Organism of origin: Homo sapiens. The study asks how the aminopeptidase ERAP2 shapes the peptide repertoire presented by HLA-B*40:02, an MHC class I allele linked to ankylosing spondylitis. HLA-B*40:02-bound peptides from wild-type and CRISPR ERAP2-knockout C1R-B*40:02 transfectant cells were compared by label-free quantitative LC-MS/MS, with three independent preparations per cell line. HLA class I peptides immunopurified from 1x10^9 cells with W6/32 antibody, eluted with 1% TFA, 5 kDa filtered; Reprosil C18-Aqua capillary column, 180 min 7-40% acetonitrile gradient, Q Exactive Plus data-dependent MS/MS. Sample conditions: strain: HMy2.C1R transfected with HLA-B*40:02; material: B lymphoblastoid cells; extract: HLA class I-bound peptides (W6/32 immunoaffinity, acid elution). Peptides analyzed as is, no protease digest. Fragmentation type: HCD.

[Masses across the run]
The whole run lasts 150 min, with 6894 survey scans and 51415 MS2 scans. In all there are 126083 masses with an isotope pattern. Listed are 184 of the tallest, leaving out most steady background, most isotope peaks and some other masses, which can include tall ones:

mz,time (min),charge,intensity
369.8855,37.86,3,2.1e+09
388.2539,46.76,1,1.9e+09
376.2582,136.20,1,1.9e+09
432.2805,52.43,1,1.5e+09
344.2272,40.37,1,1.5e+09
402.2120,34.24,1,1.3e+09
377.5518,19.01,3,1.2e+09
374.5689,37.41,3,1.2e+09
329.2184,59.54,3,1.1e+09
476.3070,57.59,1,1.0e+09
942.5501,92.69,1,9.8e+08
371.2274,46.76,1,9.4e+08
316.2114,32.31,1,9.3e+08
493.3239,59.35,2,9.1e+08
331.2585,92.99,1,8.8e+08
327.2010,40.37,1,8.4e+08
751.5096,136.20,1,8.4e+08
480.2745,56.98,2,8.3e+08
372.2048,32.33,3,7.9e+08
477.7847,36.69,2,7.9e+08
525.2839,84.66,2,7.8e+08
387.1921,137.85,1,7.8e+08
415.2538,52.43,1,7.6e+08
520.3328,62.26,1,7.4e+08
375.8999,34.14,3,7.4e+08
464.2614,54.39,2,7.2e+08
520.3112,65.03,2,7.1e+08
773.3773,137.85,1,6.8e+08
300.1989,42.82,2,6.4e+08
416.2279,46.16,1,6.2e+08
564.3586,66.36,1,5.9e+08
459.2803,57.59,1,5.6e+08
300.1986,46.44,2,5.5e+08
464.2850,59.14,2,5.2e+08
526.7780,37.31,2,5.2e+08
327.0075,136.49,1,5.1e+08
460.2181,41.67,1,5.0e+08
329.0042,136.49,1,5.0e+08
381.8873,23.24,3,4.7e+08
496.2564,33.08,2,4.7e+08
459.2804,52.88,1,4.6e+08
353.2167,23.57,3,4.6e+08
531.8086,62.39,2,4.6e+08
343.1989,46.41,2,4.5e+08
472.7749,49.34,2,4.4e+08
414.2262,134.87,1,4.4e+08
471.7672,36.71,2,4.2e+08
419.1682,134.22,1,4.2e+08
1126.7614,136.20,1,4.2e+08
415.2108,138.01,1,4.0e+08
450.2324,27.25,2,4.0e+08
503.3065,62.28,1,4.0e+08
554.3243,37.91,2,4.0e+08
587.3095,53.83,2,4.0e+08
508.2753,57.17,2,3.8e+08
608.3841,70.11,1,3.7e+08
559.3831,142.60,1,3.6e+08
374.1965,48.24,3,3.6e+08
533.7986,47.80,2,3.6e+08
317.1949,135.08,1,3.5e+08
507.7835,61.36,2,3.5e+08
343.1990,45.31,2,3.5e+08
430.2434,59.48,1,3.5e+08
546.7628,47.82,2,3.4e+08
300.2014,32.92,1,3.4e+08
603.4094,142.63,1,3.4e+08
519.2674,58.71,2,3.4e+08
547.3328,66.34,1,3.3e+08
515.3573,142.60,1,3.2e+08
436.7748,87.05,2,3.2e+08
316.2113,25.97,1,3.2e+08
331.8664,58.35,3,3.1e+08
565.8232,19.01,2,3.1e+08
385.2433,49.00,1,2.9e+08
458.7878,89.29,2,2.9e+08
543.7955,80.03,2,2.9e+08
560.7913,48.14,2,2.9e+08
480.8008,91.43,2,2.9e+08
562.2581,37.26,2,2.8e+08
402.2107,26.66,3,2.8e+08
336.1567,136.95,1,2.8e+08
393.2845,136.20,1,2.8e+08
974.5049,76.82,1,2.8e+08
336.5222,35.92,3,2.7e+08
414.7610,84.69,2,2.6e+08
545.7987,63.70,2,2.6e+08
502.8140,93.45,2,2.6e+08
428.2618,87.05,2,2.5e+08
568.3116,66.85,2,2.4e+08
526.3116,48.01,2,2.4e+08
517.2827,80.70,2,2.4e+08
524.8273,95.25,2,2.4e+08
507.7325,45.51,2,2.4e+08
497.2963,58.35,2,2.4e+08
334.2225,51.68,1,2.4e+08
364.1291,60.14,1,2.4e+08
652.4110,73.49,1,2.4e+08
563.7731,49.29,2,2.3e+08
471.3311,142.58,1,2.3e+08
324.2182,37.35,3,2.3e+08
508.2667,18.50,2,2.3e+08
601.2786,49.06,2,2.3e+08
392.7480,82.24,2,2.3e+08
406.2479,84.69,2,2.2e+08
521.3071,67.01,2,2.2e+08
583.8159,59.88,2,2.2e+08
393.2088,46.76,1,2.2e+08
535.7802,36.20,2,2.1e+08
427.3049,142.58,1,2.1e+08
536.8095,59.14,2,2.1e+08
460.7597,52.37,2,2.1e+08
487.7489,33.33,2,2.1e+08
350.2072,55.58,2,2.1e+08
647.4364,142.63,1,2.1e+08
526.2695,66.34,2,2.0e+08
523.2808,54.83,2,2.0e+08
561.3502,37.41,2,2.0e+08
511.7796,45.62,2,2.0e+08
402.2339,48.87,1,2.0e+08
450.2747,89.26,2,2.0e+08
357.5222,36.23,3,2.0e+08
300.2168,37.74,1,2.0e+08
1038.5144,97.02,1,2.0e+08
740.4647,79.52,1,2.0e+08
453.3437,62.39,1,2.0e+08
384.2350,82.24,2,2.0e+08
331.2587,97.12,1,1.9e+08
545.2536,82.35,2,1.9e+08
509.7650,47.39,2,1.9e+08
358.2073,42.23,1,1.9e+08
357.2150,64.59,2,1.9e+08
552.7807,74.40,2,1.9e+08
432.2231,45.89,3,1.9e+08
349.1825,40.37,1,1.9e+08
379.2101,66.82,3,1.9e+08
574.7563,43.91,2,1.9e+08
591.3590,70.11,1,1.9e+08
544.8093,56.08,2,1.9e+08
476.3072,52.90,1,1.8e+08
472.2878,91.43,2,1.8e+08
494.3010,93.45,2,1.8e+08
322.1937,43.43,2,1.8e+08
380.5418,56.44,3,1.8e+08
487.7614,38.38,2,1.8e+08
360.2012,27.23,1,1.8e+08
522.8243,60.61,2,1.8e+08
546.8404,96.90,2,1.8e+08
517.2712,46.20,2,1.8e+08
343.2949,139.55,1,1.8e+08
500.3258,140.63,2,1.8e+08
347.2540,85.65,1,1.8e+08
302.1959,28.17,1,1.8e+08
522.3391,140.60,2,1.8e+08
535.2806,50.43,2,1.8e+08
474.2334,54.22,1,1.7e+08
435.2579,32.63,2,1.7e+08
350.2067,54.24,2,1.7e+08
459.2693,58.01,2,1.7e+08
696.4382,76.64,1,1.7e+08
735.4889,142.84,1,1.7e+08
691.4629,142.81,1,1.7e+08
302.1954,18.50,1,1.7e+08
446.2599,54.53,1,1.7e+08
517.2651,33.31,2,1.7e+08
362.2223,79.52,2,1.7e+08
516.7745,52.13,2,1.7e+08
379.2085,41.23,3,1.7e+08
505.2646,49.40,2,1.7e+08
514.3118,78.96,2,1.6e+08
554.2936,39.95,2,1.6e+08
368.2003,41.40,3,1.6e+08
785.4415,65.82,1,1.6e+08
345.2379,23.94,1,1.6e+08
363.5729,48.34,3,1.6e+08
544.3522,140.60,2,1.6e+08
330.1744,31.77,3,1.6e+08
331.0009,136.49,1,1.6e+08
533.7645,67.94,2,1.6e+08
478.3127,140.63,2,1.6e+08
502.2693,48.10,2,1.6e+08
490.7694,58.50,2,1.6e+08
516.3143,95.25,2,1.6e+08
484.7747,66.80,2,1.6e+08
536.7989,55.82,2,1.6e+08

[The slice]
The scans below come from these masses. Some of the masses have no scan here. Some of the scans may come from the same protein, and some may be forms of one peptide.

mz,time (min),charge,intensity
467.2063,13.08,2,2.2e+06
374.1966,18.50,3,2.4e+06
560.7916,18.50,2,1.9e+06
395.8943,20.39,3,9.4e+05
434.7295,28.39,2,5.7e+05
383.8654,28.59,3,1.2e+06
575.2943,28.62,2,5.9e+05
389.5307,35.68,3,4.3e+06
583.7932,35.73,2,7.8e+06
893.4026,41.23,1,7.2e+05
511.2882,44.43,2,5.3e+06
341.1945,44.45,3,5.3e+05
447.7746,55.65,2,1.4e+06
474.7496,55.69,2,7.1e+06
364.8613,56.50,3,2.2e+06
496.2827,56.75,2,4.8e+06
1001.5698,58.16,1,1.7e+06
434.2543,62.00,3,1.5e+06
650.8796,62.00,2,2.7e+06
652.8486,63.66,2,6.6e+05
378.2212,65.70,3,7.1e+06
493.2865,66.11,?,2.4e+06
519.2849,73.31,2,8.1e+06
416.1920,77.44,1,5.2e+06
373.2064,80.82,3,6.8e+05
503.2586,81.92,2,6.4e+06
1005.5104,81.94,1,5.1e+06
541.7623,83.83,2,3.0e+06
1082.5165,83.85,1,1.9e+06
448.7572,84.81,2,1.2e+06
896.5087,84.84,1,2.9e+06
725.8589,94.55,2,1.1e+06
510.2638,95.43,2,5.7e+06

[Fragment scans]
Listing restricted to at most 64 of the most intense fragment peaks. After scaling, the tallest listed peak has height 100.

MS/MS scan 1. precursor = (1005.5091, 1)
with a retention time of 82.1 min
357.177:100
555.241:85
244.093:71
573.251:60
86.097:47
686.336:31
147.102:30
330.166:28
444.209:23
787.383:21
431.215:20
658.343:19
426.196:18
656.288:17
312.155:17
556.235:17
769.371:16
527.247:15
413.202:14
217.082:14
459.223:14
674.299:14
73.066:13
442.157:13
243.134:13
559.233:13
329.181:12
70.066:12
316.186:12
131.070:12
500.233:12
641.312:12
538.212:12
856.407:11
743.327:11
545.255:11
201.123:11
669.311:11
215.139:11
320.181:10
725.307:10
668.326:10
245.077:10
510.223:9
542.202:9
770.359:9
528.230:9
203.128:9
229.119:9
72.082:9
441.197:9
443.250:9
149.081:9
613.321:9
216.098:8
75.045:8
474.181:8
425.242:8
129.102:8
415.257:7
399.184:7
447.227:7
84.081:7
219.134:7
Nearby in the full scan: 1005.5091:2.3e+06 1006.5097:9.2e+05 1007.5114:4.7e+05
Marked peaks: 219.134 y2 +SI; 320.181 y3 +T; 244.093 b2 +NE; 357.177 b3 +I; 444.209 b4 +S; 573.251 b5 +E; 686.336 b6 +I; 787.383 b7 +T; 201.123 y2-18; 415.257 y4-18; 426.196 b4-18; 555.241 b5-18; 668.326 b6-18; 669.311 b6-17; 769.371 b7-18; 770.359 b7-17; 856.407 b8-18; 216.098 a2; 329.181 a3; 545.255 a5; 658.343 a6; 215.139 internal IT; 217.082 internal SE; 243.134 internal EI; 312.155 internal EIS-18; 330.166 internal EIS; 431.215 internal SEIT; 443.250 internal ISEI; 86.097 imm. L/I
Interpretation: NEISEITSI
Confidence in the match: 0.98
From: Histone acetyltransferase KAT5 (KAT5, Q92993)

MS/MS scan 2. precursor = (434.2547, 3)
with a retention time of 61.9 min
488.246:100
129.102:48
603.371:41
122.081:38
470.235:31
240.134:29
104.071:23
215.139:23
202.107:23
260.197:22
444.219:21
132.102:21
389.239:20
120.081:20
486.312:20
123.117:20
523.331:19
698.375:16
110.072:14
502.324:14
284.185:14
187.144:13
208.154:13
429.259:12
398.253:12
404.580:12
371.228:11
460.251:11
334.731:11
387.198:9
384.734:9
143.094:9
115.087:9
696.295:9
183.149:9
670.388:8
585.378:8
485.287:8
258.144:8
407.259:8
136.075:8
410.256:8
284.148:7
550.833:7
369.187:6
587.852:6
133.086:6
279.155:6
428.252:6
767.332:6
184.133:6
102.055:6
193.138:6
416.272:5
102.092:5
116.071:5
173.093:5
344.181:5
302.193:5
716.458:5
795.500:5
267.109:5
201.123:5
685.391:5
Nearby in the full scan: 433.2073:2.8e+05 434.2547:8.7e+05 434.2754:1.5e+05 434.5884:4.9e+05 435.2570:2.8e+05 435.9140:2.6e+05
Marked peaks: 132.102 y1 +L; 260.197 y2 +K; 389.239 y3 +E; 502.324 y4 +I; 603.371 y5 +T; 716.458 y6 +L; 407.259 y7^2 +P; 387.198 b3 +RET; 488.246 b4 +T; 371.228 y3-18; 795.500 y7-18; 398.253 y7-18^2; 369.187 b3-18; 470.235 b4-18; 284.148 b5-18^2; 460.251 a4; 428.252 precursor-18^3; 344.181 internal TIE; 102.055 imm. E
Interpretation: RETTPLTIEKL
Confidence in the match: 0.99
From: G1/S-specific cyclin-D3 (CCND3, P30281)

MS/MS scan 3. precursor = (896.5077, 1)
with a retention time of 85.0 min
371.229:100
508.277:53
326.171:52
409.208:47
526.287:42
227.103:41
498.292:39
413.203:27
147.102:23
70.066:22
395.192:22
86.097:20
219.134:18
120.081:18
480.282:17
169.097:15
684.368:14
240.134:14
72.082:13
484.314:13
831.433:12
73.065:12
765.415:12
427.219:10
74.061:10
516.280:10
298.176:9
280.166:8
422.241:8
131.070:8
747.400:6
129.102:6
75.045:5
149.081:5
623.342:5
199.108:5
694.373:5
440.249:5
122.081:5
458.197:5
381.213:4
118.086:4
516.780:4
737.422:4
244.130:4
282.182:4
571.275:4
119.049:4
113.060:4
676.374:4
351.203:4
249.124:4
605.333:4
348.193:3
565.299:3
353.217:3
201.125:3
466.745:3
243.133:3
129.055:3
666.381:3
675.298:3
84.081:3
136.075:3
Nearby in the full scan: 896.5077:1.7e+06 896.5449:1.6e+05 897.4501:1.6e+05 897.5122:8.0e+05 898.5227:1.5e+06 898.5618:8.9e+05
Marked peaks: 371.229 y4; 484.314 y5 +L; 227.103 b2 +PE; 326.171 b3 +V; 413.203 b4 +S; 526.287 b5 +L; 623.342 b6 +P; 694.373 b7 +A; 765.415 b8 +A; 353.217 y4-18; 395.192 b4-18; 508.277 b5-18; 605.333 b6-18; 747.400 b8-18; 199.108 a2; 298.176 a3; 498.292 a5; 666.381 a7; 737.422 a8; 169.097 internal PA; 201.125 internal SL; 240.134 internal PAA; 282.182 internal LPA; 70.066 imm. P; 72.082 imm. V; 86.097 imm. L/I
Interpretation: PEVSLPAAL
Confidence in the match: 0.99
From: Immediate early response gene 2 protein (IER2, Q9BTL4)

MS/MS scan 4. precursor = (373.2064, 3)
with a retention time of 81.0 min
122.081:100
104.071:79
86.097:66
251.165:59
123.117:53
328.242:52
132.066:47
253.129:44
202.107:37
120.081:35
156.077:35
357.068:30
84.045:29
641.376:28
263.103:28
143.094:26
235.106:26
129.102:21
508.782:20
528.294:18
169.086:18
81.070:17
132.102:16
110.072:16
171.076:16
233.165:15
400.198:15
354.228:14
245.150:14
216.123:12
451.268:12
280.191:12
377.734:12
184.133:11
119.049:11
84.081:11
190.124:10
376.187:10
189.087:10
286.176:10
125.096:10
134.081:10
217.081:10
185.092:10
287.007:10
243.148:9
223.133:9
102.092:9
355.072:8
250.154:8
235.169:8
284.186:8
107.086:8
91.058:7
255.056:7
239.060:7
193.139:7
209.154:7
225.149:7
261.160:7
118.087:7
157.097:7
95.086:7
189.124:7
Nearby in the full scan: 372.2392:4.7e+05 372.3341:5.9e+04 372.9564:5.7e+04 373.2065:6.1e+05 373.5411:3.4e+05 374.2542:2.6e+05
Marked peaks: 156.077 y1 +H; 253.129 y2 +P; 400.198 y3 +F; 528.294 y4 +K; 641.376 y5 +L; 377.734 y6^2 +I; 451.268 y7^2 +F; 508.782 y8^2 +D; 217.081 b2 +TD; 189.087 a2; 376.187 internal DFI; 84.081 imm. K-17; 86.097 imm. L/I; 110.072 imm. H; 120.081 imm. F
Interpretation: TDFILKFPH
Confidence in the match: 0.99
From: Large ribosomal subunit protein eL14 (RPL14, P50914)

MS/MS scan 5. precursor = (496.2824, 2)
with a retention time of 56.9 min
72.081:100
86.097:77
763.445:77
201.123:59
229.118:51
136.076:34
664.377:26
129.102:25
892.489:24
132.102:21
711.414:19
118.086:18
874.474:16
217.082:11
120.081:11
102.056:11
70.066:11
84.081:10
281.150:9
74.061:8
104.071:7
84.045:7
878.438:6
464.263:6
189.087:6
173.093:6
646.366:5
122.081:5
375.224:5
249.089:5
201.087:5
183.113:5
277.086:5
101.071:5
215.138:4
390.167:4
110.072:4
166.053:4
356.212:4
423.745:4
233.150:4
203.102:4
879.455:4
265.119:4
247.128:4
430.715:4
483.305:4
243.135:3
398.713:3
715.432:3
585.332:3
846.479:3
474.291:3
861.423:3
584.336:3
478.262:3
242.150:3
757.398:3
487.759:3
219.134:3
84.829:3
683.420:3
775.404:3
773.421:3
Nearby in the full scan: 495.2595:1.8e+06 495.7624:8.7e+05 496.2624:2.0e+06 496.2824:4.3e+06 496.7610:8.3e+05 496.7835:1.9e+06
Marked peaks: 118.086 y1 +V; 281.150 y2 +Y; 664.377 y6; 763.445 y7 +V; 892.489 y8 +E; 229.118 b2 +VE; 711.414 b7; 356.212 b7^2; 874.474 b8 +Y; 201.123 a2; 683.420 a7; 846.479 a8; 72.081 imm. V; 84.045 imm. E-18; 102.056 imm. E; 136.076 imm. Y
Interpretation: VEVGRVAYV
Confidence in the match: 0.99
From: Large ribosomal subunit protein eL14 (RPL14, P50914)

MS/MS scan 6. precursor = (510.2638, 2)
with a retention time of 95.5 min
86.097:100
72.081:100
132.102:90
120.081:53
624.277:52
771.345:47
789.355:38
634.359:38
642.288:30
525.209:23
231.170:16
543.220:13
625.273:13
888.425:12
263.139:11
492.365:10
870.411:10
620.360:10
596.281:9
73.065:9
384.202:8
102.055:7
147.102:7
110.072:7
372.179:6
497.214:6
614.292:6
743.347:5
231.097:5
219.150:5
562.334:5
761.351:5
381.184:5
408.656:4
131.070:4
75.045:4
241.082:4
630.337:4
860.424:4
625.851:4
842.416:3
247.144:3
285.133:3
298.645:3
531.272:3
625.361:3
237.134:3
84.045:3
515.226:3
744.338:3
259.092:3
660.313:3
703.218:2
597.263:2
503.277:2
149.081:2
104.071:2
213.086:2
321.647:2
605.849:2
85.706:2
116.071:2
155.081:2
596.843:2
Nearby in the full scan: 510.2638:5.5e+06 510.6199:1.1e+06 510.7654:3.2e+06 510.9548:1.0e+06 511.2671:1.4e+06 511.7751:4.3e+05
Marked peaks: 132.102 y1 +L; 231.170 y2 +V; 259.092 b2 +EE; 543.220 b4 +FH; 642.288 b5 +V; 321.647 b5^2; 789.355 b6 +F; 888.425 b7 +V; 241.082 b2-18; 525.209 b4-18; 624.277 b5-18; 771.345 b6-18; 870.411 b7-18; 102.055 a1; 231.097 a2; 515.226 a4; 614.292 a5; 860.424 a7; 219.150 internal VF-28; 237.134 internal HV; 247.144 internal VF; 285.133 internal FH; 384.202 internal FHV; 531.272 internal FHVF; 72.081 imm. V; 84.045 imm. E-18; 86.097 imm. L/I; 110.072 imm. H; 120.081 imm. F
Interpretation: EEFHVFVL
Confidence in the match: 0.99
From: OTU domain-containing protein 7B (OTUD7B, Q6GQQ9) (or a close relative)

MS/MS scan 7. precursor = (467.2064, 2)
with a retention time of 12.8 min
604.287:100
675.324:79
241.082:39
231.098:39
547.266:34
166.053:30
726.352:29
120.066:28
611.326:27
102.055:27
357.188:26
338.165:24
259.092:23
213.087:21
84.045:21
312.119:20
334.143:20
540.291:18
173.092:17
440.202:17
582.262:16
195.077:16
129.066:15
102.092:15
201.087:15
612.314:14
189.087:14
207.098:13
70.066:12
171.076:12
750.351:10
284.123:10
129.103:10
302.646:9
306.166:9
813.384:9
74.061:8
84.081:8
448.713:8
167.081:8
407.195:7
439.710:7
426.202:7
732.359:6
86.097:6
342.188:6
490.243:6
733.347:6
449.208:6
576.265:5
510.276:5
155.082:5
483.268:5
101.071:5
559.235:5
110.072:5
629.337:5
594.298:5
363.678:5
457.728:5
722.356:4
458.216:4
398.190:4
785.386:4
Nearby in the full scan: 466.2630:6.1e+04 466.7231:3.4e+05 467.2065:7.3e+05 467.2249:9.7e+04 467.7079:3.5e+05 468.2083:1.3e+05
Marked peaks: 166.053 y1 +M[+15.9949]; 334.143 y3 +PA; 490.243 y4 +R; 547.266 y5 +G; 604.287 y6 +G; 302.646 y6^2; 675.324 y7 +A; 338.165 y7^2; 259.092 b2 +EE; 173.092 y2-64; 483.268 y5-64; 540.291 y6-64; 611.326 y7-64; 306.166 y7-64^2; 241.082 b2-18; 312.119 b3-18; 582.262 b6-18; 750.351 b8-18; 102.055 a1; 231.098 a2; 101.071 internal AG-28; 129.066 internal AG; 201.087 internal EA; 342.188 internal AGGR; 70.066 imm. P; 84.045 imm. E-18
Interpretation: EEAGGRPAM[+15.9949]
Confidence in the match: 0.99
From: Heterogeneous nuclear ribonucleoprotein U (HNRNPU, Q00839)

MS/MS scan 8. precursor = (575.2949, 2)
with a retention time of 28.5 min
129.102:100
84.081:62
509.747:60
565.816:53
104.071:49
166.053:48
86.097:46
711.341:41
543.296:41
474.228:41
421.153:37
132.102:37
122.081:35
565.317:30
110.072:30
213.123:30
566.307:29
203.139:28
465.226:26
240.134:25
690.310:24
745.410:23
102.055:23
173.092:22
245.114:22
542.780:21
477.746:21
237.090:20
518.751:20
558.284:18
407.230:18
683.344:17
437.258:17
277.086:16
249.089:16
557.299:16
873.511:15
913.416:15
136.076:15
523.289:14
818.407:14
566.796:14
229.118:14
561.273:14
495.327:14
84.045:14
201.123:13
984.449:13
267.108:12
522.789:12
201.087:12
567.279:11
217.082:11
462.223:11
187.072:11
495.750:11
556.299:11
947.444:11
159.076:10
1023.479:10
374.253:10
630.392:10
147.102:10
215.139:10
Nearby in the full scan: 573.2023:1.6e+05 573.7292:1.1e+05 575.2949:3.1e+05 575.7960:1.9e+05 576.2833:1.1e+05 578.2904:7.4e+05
Marked peaks: 132.102 y1 +L; 203.139 y2 +A; 745.410 y7; 873.511 y8 +K; 437.258 y8^2; 277.086 b2 +M[+15.9949]E; 561.273 b5 +KGV; 690.310 b6 +E; 818.407 b7 +K; 947.444 b8 +E; 474.228 b8^2; 509.747 b9^2 +A; 465.226 b8-18^2; 249.089 a2; 543.296 precursor-64^2; 84.045 imm. E-18; 84.081 imm. K-17; 86.097 imm. L/I; 102.055 imm. E
Interpretation: M[+15.9949]EKGVEKEAL
Confidence in the match: 0.99
From: OTU domain-containing protein 7B (OTUD7B, Q6GQQ9)

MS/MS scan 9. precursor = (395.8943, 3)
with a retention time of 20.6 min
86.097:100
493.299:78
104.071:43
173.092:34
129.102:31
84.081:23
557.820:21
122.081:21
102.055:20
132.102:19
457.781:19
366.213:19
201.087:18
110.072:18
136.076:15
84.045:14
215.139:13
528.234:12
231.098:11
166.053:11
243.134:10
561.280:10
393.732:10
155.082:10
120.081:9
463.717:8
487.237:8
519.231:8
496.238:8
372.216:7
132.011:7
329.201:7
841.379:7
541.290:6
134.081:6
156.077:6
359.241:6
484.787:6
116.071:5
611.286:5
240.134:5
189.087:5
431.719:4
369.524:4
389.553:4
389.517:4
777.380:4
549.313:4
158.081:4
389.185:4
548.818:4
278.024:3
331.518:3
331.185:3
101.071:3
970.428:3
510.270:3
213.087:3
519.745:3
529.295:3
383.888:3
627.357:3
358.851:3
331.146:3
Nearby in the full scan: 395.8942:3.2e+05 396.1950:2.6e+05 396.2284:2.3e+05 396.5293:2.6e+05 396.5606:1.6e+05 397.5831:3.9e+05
Marked peaks: 359.241 y3 +IRA; 393.732 y7^2; 457.781 y8^2 +K; 493.299 y9^2 +A; 329.201 y9^3; 557.820 y10^2 +E; 372.216 y10^3; 201.087 b2 +AE; 627.357 b6; 548.818 b10^2; 484.787 y9-17^2; 549.313 y10-17^2; 173.092 a2; 84.045 imm. E-18; 84.081 imm. K-17; 86.097 imm. L/I; 102.055 imm. E
Interpretation: AEAKARAEIRA
Confidence in the match: 0.99
From: Melanoma-associated antigen D2 (MAGED2, Q9UNF1)

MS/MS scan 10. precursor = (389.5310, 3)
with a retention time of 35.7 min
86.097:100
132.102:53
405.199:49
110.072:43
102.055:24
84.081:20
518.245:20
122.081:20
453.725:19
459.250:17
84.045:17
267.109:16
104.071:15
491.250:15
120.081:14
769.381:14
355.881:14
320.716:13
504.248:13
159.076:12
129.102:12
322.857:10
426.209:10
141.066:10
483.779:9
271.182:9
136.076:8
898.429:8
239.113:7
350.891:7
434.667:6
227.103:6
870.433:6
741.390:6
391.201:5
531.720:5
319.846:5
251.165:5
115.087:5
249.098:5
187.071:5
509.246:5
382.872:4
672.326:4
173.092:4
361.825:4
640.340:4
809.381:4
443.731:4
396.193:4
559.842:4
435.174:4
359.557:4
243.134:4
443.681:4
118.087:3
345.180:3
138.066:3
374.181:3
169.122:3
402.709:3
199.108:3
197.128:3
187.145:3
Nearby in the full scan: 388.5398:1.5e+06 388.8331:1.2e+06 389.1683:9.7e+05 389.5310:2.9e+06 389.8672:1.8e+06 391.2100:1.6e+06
Marked peaks: 132.102 y1 +L; 267.109 b2 +HE; 405.199 b7^2; 453.725 b8^2 +P; 518.245 b9^2 +E; 243.134 y2-18; 249.098 b2-18; 396.193 b7-18^2; 509.246 b9-18^2; 239.113 a2; 199.108 internal EP-28; 227.103 internal EP; 84.045 imm. E-18; 86.097 imm. L/I; 102.055 imm. E; 110.072 imm. H
Interpretation: HEVGRTEPEL
Confidence in the match: 0.90
From: Heme oxygenase 1 (HMOX1, P09601)

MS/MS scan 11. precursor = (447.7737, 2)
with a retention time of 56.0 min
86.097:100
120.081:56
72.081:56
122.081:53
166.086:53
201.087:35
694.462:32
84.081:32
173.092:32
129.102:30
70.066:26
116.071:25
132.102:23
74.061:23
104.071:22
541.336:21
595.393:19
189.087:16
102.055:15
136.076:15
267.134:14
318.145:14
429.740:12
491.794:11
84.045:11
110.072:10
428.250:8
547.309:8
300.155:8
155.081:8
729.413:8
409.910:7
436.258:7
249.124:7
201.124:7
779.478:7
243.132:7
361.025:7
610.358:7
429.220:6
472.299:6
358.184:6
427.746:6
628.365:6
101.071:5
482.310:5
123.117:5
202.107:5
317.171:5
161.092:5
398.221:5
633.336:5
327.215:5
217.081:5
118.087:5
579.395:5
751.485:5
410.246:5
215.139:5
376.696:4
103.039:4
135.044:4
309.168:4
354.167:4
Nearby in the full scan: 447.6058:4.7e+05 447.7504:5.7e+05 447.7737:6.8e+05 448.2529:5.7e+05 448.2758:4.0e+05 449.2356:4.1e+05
Marked peaks: 116.071 y1 +P; 482.310 y4 +RPL; 595.393 y5 +I; 694.462 y6 +V; 201.087 b2 +AE; 300.155 b3 +V; 779.478 b7; 173.092 a2; 751.485 a7; 70.066 imm. P; 72.081 imm. V; 84.045 imm. E-18; 86.097 imm. L/I; 102.055 imm. E
Interpretation: AEVIRPLP
Confidence in the match: 0.95
From: Transferrin receptor protein 2 (TFR2, Q9UP52)

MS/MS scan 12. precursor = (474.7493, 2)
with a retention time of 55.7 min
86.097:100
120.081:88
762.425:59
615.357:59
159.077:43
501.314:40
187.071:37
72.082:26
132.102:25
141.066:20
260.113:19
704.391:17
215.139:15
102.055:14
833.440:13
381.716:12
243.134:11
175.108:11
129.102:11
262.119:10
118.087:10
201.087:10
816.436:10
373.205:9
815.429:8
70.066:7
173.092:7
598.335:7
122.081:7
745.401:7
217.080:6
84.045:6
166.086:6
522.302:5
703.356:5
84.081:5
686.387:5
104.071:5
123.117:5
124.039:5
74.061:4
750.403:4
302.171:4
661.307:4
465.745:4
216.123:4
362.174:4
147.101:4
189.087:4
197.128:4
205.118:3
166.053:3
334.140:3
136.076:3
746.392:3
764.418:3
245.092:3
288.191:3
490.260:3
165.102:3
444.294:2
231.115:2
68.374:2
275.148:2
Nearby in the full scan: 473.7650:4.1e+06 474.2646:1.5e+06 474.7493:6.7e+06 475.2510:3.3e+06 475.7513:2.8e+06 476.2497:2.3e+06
Marked peaks: 118.087 y1 +V; 175.108 y2 +G; 288.191 y3 +I; 444.294 y4 +R; 501.314 y5 +G; 615.357 y6 +N; 762.425 y7 +F; 381.716 y7^2; 187.071 b2 +GE; 334.140 b3 +F; 661.307 b6 +NGR; 598.335 y6-17; 745.401 y7-17; 373.205 y7-17^2; 159.077 a2; 465.745 precursor-18^2; 262.119 internal FN; 72.082 imm. V; 84.045 imm. E-18; 86.097 imm. L/I; 102.055 imm. E; 120.081 imm. F
Interpretation: GEFNGRIGV
Confidence in the match: 0.99
From: F-BAR and double SH3 domains protein 2 (FCHSD2, O94868)

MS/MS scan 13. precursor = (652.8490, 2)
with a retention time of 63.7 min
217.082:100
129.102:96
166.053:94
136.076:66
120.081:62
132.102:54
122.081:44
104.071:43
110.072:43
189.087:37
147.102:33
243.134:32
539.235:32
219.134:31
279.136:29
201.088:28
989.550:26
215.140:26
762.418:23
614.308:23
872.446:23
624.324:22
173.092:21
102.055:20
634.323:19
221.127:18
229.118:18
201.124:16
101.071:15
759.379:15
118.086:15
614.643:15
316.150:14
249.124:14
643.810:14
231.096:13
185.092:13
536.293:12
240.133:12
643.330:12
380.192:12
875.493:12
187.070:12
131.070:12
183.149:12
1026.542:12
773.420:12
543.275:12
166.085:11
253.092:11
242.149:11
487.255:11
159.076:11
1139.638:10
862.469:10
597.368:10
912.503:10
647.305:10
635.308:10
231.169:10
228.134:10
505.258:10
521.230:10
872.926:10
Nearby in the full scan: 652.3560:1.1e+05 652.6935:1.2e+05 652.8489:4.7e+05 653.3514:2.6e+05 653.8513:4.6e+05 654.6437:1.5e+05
Marked peaks: 166.053 y1 +M[+15.9949]; 279.136 y2 +I; 521.230 y4 +QN; 634.323 y5 +L; 762.418 y6 +K; 875.493 y7 +L; 989.550 y8 +N; 217.082 b2 +SE; 316.150 b3 +V; 543.275 b5 +NL; 912.503 b8 +KLQ; 1026.542 b9 +N; 1139.638 b10 +I; 215.140 y2-64; 536.293 y9-17^2; 189.087 a2; 101.071 imm. Q; 102.055 imm. E
Interpretation: SEVNLKLQNIM[+15.9949]
Confidence in the match: 0.99
From: Lymphoid-specific helicase (HELLS, Q9NRZ9)

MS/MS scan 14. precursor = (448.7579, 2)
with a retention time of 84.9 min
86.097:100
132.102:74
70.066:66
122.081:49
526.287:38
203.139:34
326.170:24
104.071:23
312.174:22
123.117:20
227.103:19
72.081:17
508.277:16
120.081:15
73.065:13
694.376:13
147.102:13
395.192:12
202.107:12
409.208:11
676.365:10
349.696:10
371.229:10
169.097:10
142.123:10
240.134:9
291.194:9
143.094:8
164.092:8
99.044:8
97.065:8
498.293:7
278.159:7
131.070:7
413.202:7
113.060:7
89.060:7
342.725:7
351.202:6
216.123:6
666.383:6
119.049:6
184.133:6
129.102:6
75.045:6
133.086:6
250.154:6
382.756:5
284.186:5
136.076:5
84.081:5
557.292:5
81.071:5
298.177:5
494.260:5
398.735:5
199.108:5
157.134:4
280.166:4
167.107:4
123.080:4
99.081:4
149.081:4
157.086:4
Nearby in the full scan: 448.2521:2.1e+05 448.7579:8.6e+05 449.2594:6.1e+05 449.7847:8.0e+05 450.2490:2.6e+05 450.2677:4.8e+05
The same neutral mass as scan 3, at another charge and at about the same time. The peaks in common include that scan's b2, b3, b4, b5, b7 and y4.
Marked peaks: 132.102 y1 +L; 203.139 y2 +A; 371.229 y4 +PA; 227.103 b2 +PE; 326.170 b3 +V; 413.202 b4 +S; 526.287 b5 +L; 694.376 b7 +PA; 395.192 b4-18; 508.277 b5-18; 676.365 b7-18; 199.108 a2; 298.177 a3; 498.293 a5; 666.383 a7; 169.097 internal PA; 240.134 internal PAA; 70.066 imm. P; 72.081 imm. V; 86.097 imm. L/I
Interpretation: PEVSLPAAL
Confidence in the match: 0.99
From: Immediate early response gene 2 protein (IER2, Q9BTL4)

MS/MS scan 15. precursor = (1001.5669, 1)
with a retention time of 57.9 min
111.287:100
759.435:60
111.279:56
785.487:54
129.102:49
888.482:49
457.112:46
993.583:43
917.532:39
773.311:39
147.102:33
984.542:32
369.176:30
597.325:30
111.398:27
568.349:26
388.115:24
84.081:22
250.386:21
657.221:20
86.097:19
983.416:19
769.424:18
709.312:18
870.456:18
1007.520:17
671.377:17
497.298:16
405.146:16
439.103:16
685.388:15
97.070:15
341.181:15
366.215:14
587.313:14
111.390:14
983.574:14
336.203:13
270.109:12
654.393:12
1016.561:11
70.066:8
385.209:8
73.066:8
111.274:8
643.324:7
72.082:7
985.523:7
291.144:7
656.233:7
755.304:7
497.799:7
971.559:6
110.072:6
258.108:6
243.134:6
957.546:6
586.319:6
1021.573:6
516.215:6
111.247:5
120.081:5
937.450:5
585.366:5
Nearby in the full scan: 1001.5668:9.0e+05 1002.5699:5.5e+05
Marked peaks: 759.435 y7; 888.482 y8 +E; 243.134 b2 +IE; 385.209 b4 +AA; 654.393 b6 +LR; 671.377 y6-17; 984.542 precursor-17; 86.097 imm. L/I
Interpretation: IEAALRESL
Confidence in the match: 0.98
From: G1/S-specific cyclin-D3 (CCND3, P30281)

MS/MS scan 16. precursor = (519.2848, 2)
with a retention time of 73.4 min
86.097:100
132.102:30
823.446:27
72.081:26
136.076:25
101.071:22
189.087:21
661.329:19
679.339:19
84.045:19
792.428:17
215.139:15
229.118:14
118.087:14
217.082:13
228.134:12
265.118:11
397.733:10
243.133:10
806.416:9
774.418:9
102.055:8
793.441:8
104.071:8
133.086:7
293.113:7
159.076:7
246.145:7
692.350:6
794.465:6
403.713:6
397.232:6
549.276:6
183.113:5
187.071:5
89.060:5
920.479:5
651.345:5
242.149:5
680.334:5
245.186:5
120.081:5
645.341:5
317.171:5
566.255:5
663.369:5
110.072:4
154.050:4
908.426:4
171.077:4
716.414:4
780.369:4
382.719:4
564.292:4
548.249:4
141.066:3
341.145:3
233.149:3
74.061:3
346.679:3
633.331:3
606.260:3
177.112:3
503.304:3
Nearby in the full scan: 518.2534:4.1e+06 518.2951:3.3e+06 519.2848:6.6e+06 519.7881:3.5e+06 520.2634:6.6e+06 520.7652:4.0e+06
Marked peaks: 118.087 y1 +V; 246.145 y2 +Q; 566.255 b5; 679.339 b6 +L; 792.428 b7 +I; 920.479 b8 +Q; 228.134 y2-18; 229.118 y2-17; 548.249 b5-18; 661.329 b6-18; 774.418 b7-18; 102.055 a1; 651.345 a6; 72.081 imm. V; 84.045 imm. E-18; 86.097 imm. L/I; 101.071 imm. Q; 110.072 imm. H
Interpretation: EELHGLIQV
Confidence in the match: 0.99
From: RAD52 motif-containing protein 1 (RDM1, Q8NG50)

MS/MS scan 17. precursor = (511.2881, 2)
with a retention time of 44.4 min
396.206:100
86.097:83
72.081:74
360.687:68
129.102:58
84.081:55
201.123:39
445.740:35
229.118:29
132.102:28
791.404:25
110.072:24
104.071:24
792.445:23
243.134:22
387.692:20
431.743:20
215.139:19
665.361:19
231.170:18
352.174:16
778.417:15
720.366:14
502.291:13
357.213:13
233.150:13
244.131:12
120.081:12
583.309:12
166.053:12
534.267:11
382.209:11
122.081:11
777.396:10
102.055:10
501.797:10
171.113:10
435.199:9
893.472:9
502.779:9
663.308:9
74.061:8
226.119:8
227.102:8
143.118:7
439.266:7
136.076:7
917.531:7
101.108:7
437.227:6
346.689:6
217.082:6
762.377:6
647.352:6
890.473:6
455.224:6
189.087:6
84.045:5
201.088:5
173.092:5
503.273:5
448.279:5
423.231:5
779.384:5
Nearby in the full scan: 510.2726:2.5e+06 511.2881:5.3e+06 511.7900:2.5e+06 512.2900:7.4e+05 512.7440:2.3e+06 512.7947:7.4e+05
Marked peaks: 132.102 y1 +L; 231.170 y2 +V; 439.266 y4 +HA; 665.361 y6 +PE; 893.472 y8 +DL; 244.131 b2 +KD; 357.213 b3 +L; 583.309 b5 +PE; 720.366 b6 +H; 360.687 b6^2; 791.404 b7 +A; 396.206 b7^2; 890.473 b8 +V; 445.740 b8^2; 647.352 y6-18; 226.119 b2-18; 227.102 b2-17; 352.174 b6-17^2; 387.692 b7-17^2; 437.227 b8-17^2; 101.108 a1; 502.779 precursor-17^2; 143.118 internal AV-28; 171.113 internal AV; 201.123 internal DL-28; 229.118 internal DL; 435.199 internal PEHA; 534.267 internal PEHAV; 72.081 imm. V; 84.045 imm. E-18; 84.081 imm. K-17; 86.097 imm. L/I; 102.055 imm. E; 110.072 imm. H
Interpretation: KDLPEHAVL
Confidence in the match: 0.99
From: Heterogeneous nuclear ribonucleoprotein U (HNRNPU, Q00839)

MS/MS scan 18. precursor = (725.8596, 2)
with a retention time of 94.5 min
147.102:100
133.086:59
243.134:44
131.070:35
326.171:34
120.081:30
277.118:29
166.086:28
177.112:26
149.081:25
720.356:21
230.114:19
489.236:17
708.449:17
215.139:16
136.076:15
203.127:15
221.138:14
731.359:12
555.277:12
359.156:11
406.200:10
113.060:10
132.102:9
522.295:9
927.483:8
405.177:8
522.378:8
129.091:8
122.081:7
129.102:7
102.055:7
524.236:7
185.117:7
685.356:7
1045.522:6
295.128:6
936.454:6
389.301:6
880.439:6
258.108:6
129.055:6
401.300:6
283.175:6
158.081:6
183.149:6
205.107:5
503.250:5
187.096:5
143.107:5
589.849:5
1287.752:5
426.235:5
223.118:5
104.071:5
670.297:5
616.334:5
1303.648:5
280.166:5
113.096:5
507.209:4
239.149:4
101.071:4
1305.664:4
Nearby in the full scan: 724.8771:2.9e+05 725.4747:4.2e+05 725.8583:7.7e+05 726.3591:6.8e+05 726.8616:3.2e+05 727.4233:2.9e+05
Marked peaks: 166.086 y1 +F; 295.128 y2 +E; 524.236 y4 +TQ; 720.356 y6 +PV; 1045.522 y9 +PID; 243.134 b2 +IE; 406.200 b3 +Y; 503.250 b4 +P; 616.334 b5 +I; 731.359 b6 +D; 927.483 b8 +PV; 277.118 y2-18; 405.177 y3-18; 507.209 y4-17; 215.139 a2; 326.171 internal PID; 359.156 internal TQE; 426.235 internal PVTQ; 489.236 internal YPID; 522.295 internal PIDPV; 555.277 internal PVTQE; 101.071 imm. Q; 102.055 imm. E; 120.081 imm. F; 136.076 imm. Y
Interpretation: IEYPIDPVTQEF
Confidence in the match: 0.99
From: Lymphoid-specific helicase (HELLS, Q9NRZ9)

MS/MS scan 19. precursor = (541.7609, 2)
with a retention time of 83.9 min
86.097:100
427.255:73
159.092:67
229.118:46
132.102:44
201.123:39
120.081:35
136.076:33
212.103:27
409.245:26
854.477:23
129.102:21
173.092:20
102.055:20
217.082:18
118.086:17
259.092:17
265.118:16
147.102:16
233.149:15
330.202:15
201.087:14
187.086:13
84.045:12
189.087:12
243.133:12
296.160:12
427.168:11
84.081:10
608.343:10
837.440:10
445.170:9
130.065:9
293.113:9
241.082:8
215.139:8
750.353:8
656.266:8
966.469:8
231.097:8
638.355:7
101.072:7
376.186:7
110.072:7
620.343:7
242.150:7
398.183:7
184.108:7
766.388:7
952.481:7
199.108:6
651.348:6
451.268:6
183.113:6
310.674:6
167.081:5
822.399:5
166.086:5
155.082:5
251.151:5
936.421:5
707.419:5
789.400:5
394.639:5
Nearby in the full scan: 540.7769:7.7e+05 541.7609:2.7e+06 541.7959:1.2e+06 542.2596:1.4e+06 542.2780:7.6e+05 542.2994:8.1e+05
Marked peaks: 132.102 y1 +L; 233.149 y2 +T; 330.202 y3 +P; 427.255 y4 +P; 638.355 y6 +PN; 259.092 b2 +EE; 445.170 b3 +W; 656.266 b5 +PN; 215.139 y2-18; 409.245 y4-18; 620.343 y6-18; 241.082 b2-18; 102.055 a1; 231.097 a2; 184.108 internal PN-28; 199.108 internal PT; 212.103 internal PN; 296.160 internal PPT; 398.183 internal WPN; 84.045 imm. E-18; 86.097 imm. L/I; 159.092 imm. W
Interpretation: EEWPNPPTL
Confidence in the match: 0.99
From: FAS-associated factor 2 (FAF2, Q96CS3)

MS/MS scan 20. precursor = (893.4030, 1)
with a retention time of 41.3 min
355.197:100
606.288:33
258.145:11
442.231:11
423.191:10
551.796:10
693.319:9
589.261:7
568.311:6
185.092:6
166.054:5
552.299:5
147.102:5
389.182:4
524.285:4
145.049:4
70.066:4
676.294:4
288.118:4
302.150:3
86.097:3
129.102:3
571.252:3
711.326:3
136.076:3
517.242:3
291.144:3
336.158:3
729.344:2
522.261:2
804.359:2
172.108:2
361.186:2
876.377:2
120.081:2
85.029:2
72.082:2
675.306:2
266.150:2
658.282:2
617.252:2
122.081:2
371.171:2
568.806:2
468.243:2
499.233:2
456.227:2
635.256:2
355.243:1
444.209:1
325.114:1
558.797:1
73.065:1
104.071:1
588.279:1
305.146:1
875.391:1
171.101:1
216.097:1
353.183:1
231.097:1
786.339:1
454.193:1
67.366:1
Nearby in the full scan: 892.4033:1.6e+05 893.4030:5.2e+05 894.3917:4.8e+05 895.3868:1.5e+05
Marked peaks: 305.146 y3 +SQA; 606.288 y6 +PGF; 693.319 y7 +S; 288.118 b3 +AES; 589.261 b6 +PGF; 676.294 b7 +S; 804.359 b8 +Q; 588.279 y6-18; 675.306 y7-18; 571.252 b6-18; 658.282 b7-18; 786.339 b8-18; 875.391 precursor-18; 876.377 precursor-17; 302.150 internal PGF; 389.182 internal SPGF; 517.242 internal PGFSQ; 70.066 imm. P; 120.081 imm. F
Interpretation: AESPGFSQA
Confidence in the match: 0.99
From: F-BAR and double SH3 domains protein 2 (FCHSD2, O94868)
Probable second peptide in the scan: GEGEVSGLM[+15.9949] (1+, m/z 894.39): 166.054 y1; 336.158 y3; 423.191 y4; 522.261 y5; 729.344 b8

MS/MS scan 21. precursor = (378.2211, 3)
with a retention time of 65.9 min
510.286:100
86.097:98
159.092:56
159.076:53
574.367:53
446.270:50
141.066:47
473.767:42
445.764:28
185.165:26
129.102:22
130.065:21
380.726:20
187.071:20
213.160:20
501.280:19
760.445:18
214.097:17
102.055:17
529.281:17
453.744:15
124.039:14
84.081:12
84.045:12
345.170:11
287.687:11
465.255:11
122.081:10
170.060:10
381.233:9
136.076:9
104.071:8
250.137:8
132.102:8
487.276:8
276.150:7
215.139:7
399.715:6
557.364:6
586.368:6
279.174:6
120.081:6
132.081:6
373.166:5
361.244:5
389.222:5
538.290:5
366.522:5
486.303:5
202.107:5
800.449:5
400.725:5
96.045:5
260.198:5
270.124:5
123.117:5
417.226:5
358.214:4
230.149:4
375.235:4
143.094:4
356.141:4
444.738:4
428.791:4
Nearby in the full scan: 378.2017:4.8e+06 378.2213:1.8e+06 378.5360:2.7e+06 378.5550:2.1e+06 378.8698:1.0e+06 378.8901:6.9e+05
Marked peaks: no ion series assigned
Interpretation: no reliable match

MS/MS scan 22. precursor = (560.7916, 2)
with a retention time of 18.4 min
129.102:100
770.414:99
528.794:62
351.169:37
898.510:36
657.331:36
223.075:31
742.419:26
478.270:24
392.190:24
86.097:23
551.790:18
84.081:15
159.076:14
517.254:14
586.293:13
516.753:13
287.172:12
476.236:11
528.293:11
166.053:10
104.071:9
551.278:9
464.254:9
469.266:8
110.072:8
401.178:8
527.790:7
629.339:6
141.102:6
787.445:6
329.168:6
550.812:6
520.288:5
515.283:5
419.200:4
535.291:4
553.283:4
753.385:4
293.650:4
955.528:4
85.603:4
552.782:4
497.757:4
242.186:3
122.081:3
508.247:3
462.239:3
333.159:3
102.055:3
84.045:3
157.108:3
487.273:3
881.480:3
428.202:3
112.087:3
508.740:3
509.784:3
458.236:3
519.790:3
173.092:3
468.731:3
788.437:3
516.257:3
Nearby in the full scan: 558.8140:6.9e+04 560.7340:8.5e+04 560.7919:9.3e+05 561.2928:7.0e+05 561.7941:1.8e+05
Marked peaks: 166.053 y1 +M[+15.9949]; 223.075 y2 +G; 351.169 y3 +K; 464.254 y4 +I; 535.291 y5 +A; 458.236 b4; 586.293 b5 +Q; 293.650 b5^2; 657.331 b6 +A; 329.168 b6^2; 770.414 b7 +I; 898.510 b8 +K; 955.528 b9 +G; 478.270 b9^2; 159.076 y2-64; 287.172 y3-64; 333.159 y3-18; 753.385 b7-17; 881.480 b8-17; 469.266 b9-18^2; 629.339 a6; 742.419 a7; 528.794 precursor-64^2; 551.790 precursor-18^2; 173.092 internal TA; 242.186 internal IK; 84.045 imm. E-18; 84.081 imm. K-17; 86.097 imm. L/I; 102.055 imm. E; 112.087 imm. R-17
Interpretation: RETAQAIKGM[+15.9949]
Confidence in the match: 0.99
From: Large ribosomal subunit protein uL22 (RPL17, P18621)

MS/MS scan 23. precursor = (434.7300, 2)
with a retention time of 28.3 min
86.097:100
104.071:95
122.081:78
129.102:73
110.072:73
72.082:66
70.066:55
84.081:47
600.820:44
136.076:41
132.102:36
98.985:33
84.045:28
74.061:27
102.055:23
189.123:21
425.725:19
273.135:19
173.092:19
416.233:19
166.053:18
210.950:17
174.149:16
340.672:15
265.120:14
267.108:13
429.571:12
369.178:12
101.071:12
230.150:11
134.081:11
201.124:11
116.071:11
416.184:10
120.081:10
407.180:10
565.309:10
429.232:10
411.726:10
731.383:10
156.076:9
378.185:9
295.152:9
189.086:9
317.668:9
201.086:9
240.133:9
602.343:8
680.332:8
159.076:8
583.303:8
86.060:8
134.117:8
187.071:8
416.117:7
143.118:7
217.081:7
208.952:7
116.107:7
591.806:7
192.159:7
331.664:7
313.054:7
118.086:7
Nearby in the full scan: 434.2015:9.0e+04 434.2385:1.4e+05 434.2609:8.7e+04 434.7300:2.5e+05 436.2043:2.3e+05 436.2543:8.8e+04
Marked peaks: 118.086 y1 +V; 189.123 y2 +A; 267.108 b2 +HE; 565.309 b5 +VAK; 680.332 b6 +D; 340.672 b6^2; 331.664 b6-18^2; 425.725 precursor-18^2; 72.082 imm. V; 84.045 imm. E-18; 84.081 imm. K-17; 102.055 imm. E; 110.072 imm. H
Interpretation: HEVAKDAV
Confidence in the match: 0.99
From: Dead end protein homolog 1 (DND1, Q8IYX4)

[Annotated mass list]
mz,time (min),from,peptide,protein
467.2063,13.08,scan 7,EEAGGRPAM[+15.9949],HNRNPU
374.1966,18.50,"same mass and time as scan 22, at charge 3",RETAQAIKGM[+15.9949],RPL17
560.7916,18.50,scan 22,RETAQAIKGM[+15.9949],RPL17
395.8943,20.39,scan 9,AEAKARAEIRA,MAGED2
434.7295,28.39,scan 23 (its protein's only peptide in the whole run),HEVAKDAV,DND1 (rests on one peptide)
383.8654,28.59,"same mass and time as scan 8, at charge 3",M[+15.9949]EKGVEKEAL,OTUD7B
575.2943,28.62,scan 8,M[+15.9949]EKGVEKEAL,OTUD7B
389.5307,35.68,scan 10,HEVGRTEPEL,HMOX1
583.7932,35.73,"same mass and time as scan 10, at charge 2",HEVGRTEPEL,HMOX1
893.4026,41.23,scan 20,AESPGFSQA,FCHSD2
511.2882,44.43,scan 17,KDLPEHAVL,HNRNPU
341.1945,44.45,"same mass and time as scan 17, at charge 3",KDLPEHAVL,HNRNPU
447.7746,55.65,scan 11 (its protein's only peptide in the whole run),AEVIRPLP,TFR2 (rests on one peptide)
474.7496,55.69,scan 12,GEFNGRIGV,FCHSD2
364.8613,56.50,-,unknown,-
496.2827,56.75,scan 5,VEVGRVAYV,RPL14
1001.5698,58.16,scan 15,IEAALRESL,CCND3
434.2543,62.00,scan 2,RETTPLTIEKL,CCND3
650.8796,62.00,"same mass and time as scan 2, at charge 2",RETTPLTIEKL,CCND3
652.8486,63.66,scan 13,SEVNLKLQNIM[+15.9949],HELLS
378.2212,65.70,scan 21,unknown,-
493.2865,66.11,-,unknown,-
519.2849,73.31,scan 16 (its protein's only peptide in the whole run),EELHGLIQV,RDM1 (rests on one peptide)
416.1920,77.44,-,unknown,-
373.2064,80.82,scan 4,TDFILKFPH,RPL14
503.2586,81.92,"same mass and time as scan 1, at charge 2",NEISEITSI,KAT5
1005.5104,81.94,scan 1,NEISEITSI,KAT5
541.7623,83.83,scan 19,EEWPNPPTL,FAF2
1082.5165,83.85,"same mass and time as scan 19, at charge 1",EEWPNPPTL,FAF2
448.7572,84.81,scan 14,PEVSLPAAL,IER2
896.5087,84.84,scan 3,PEVSLPAAL,IER2
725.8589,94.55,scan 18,IEYPIDPVTQEF,HELLS
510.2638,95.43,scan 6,EEFHVFVL,OTUD7B (or a close relative)

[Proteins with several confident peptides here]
- Scans 2 and 15: 2 peptides of G1/S-specific cyclin-D3 (CCND3, P30281). These scans cover residues 114-124 and 247-255 of its 292 residues.
- Scans 4 and 5: 2 peptides of Large ribosomal subunit protein eL14 (RPL14, P50914). These scans cover residues 7-15 and 58-66 of its 215 residues.
- Scans 6 and 8: 2 peptides of OTU domain-containing protein 7B (OTUD7B, Q6GQQ9). These scans cover residues 221-230 and 295-302 of its 843 residues. 1 of the peptides could also come from a close relative.
- Scans 7 and 17: 2 peptides of Heterogeneous nuclear ribonucleoprotein U (HNRNPU, Q00839). These scans cover residues 45-53 and 626-634 of its 825 residues.
- Scans 12 and 20: 2 peptides of F-BAR and double SH3 domains protein 2 (FCHSD2, O94868). These scans cover residues 610-618 and 691-699 of its 740 residues.
- Scans 13 and 18: 2 peptides of Lymphoid-specific helicase (HELLS, Q9NRZ9). These scans cover residues 554-564 and 577-588 of its 838 residues.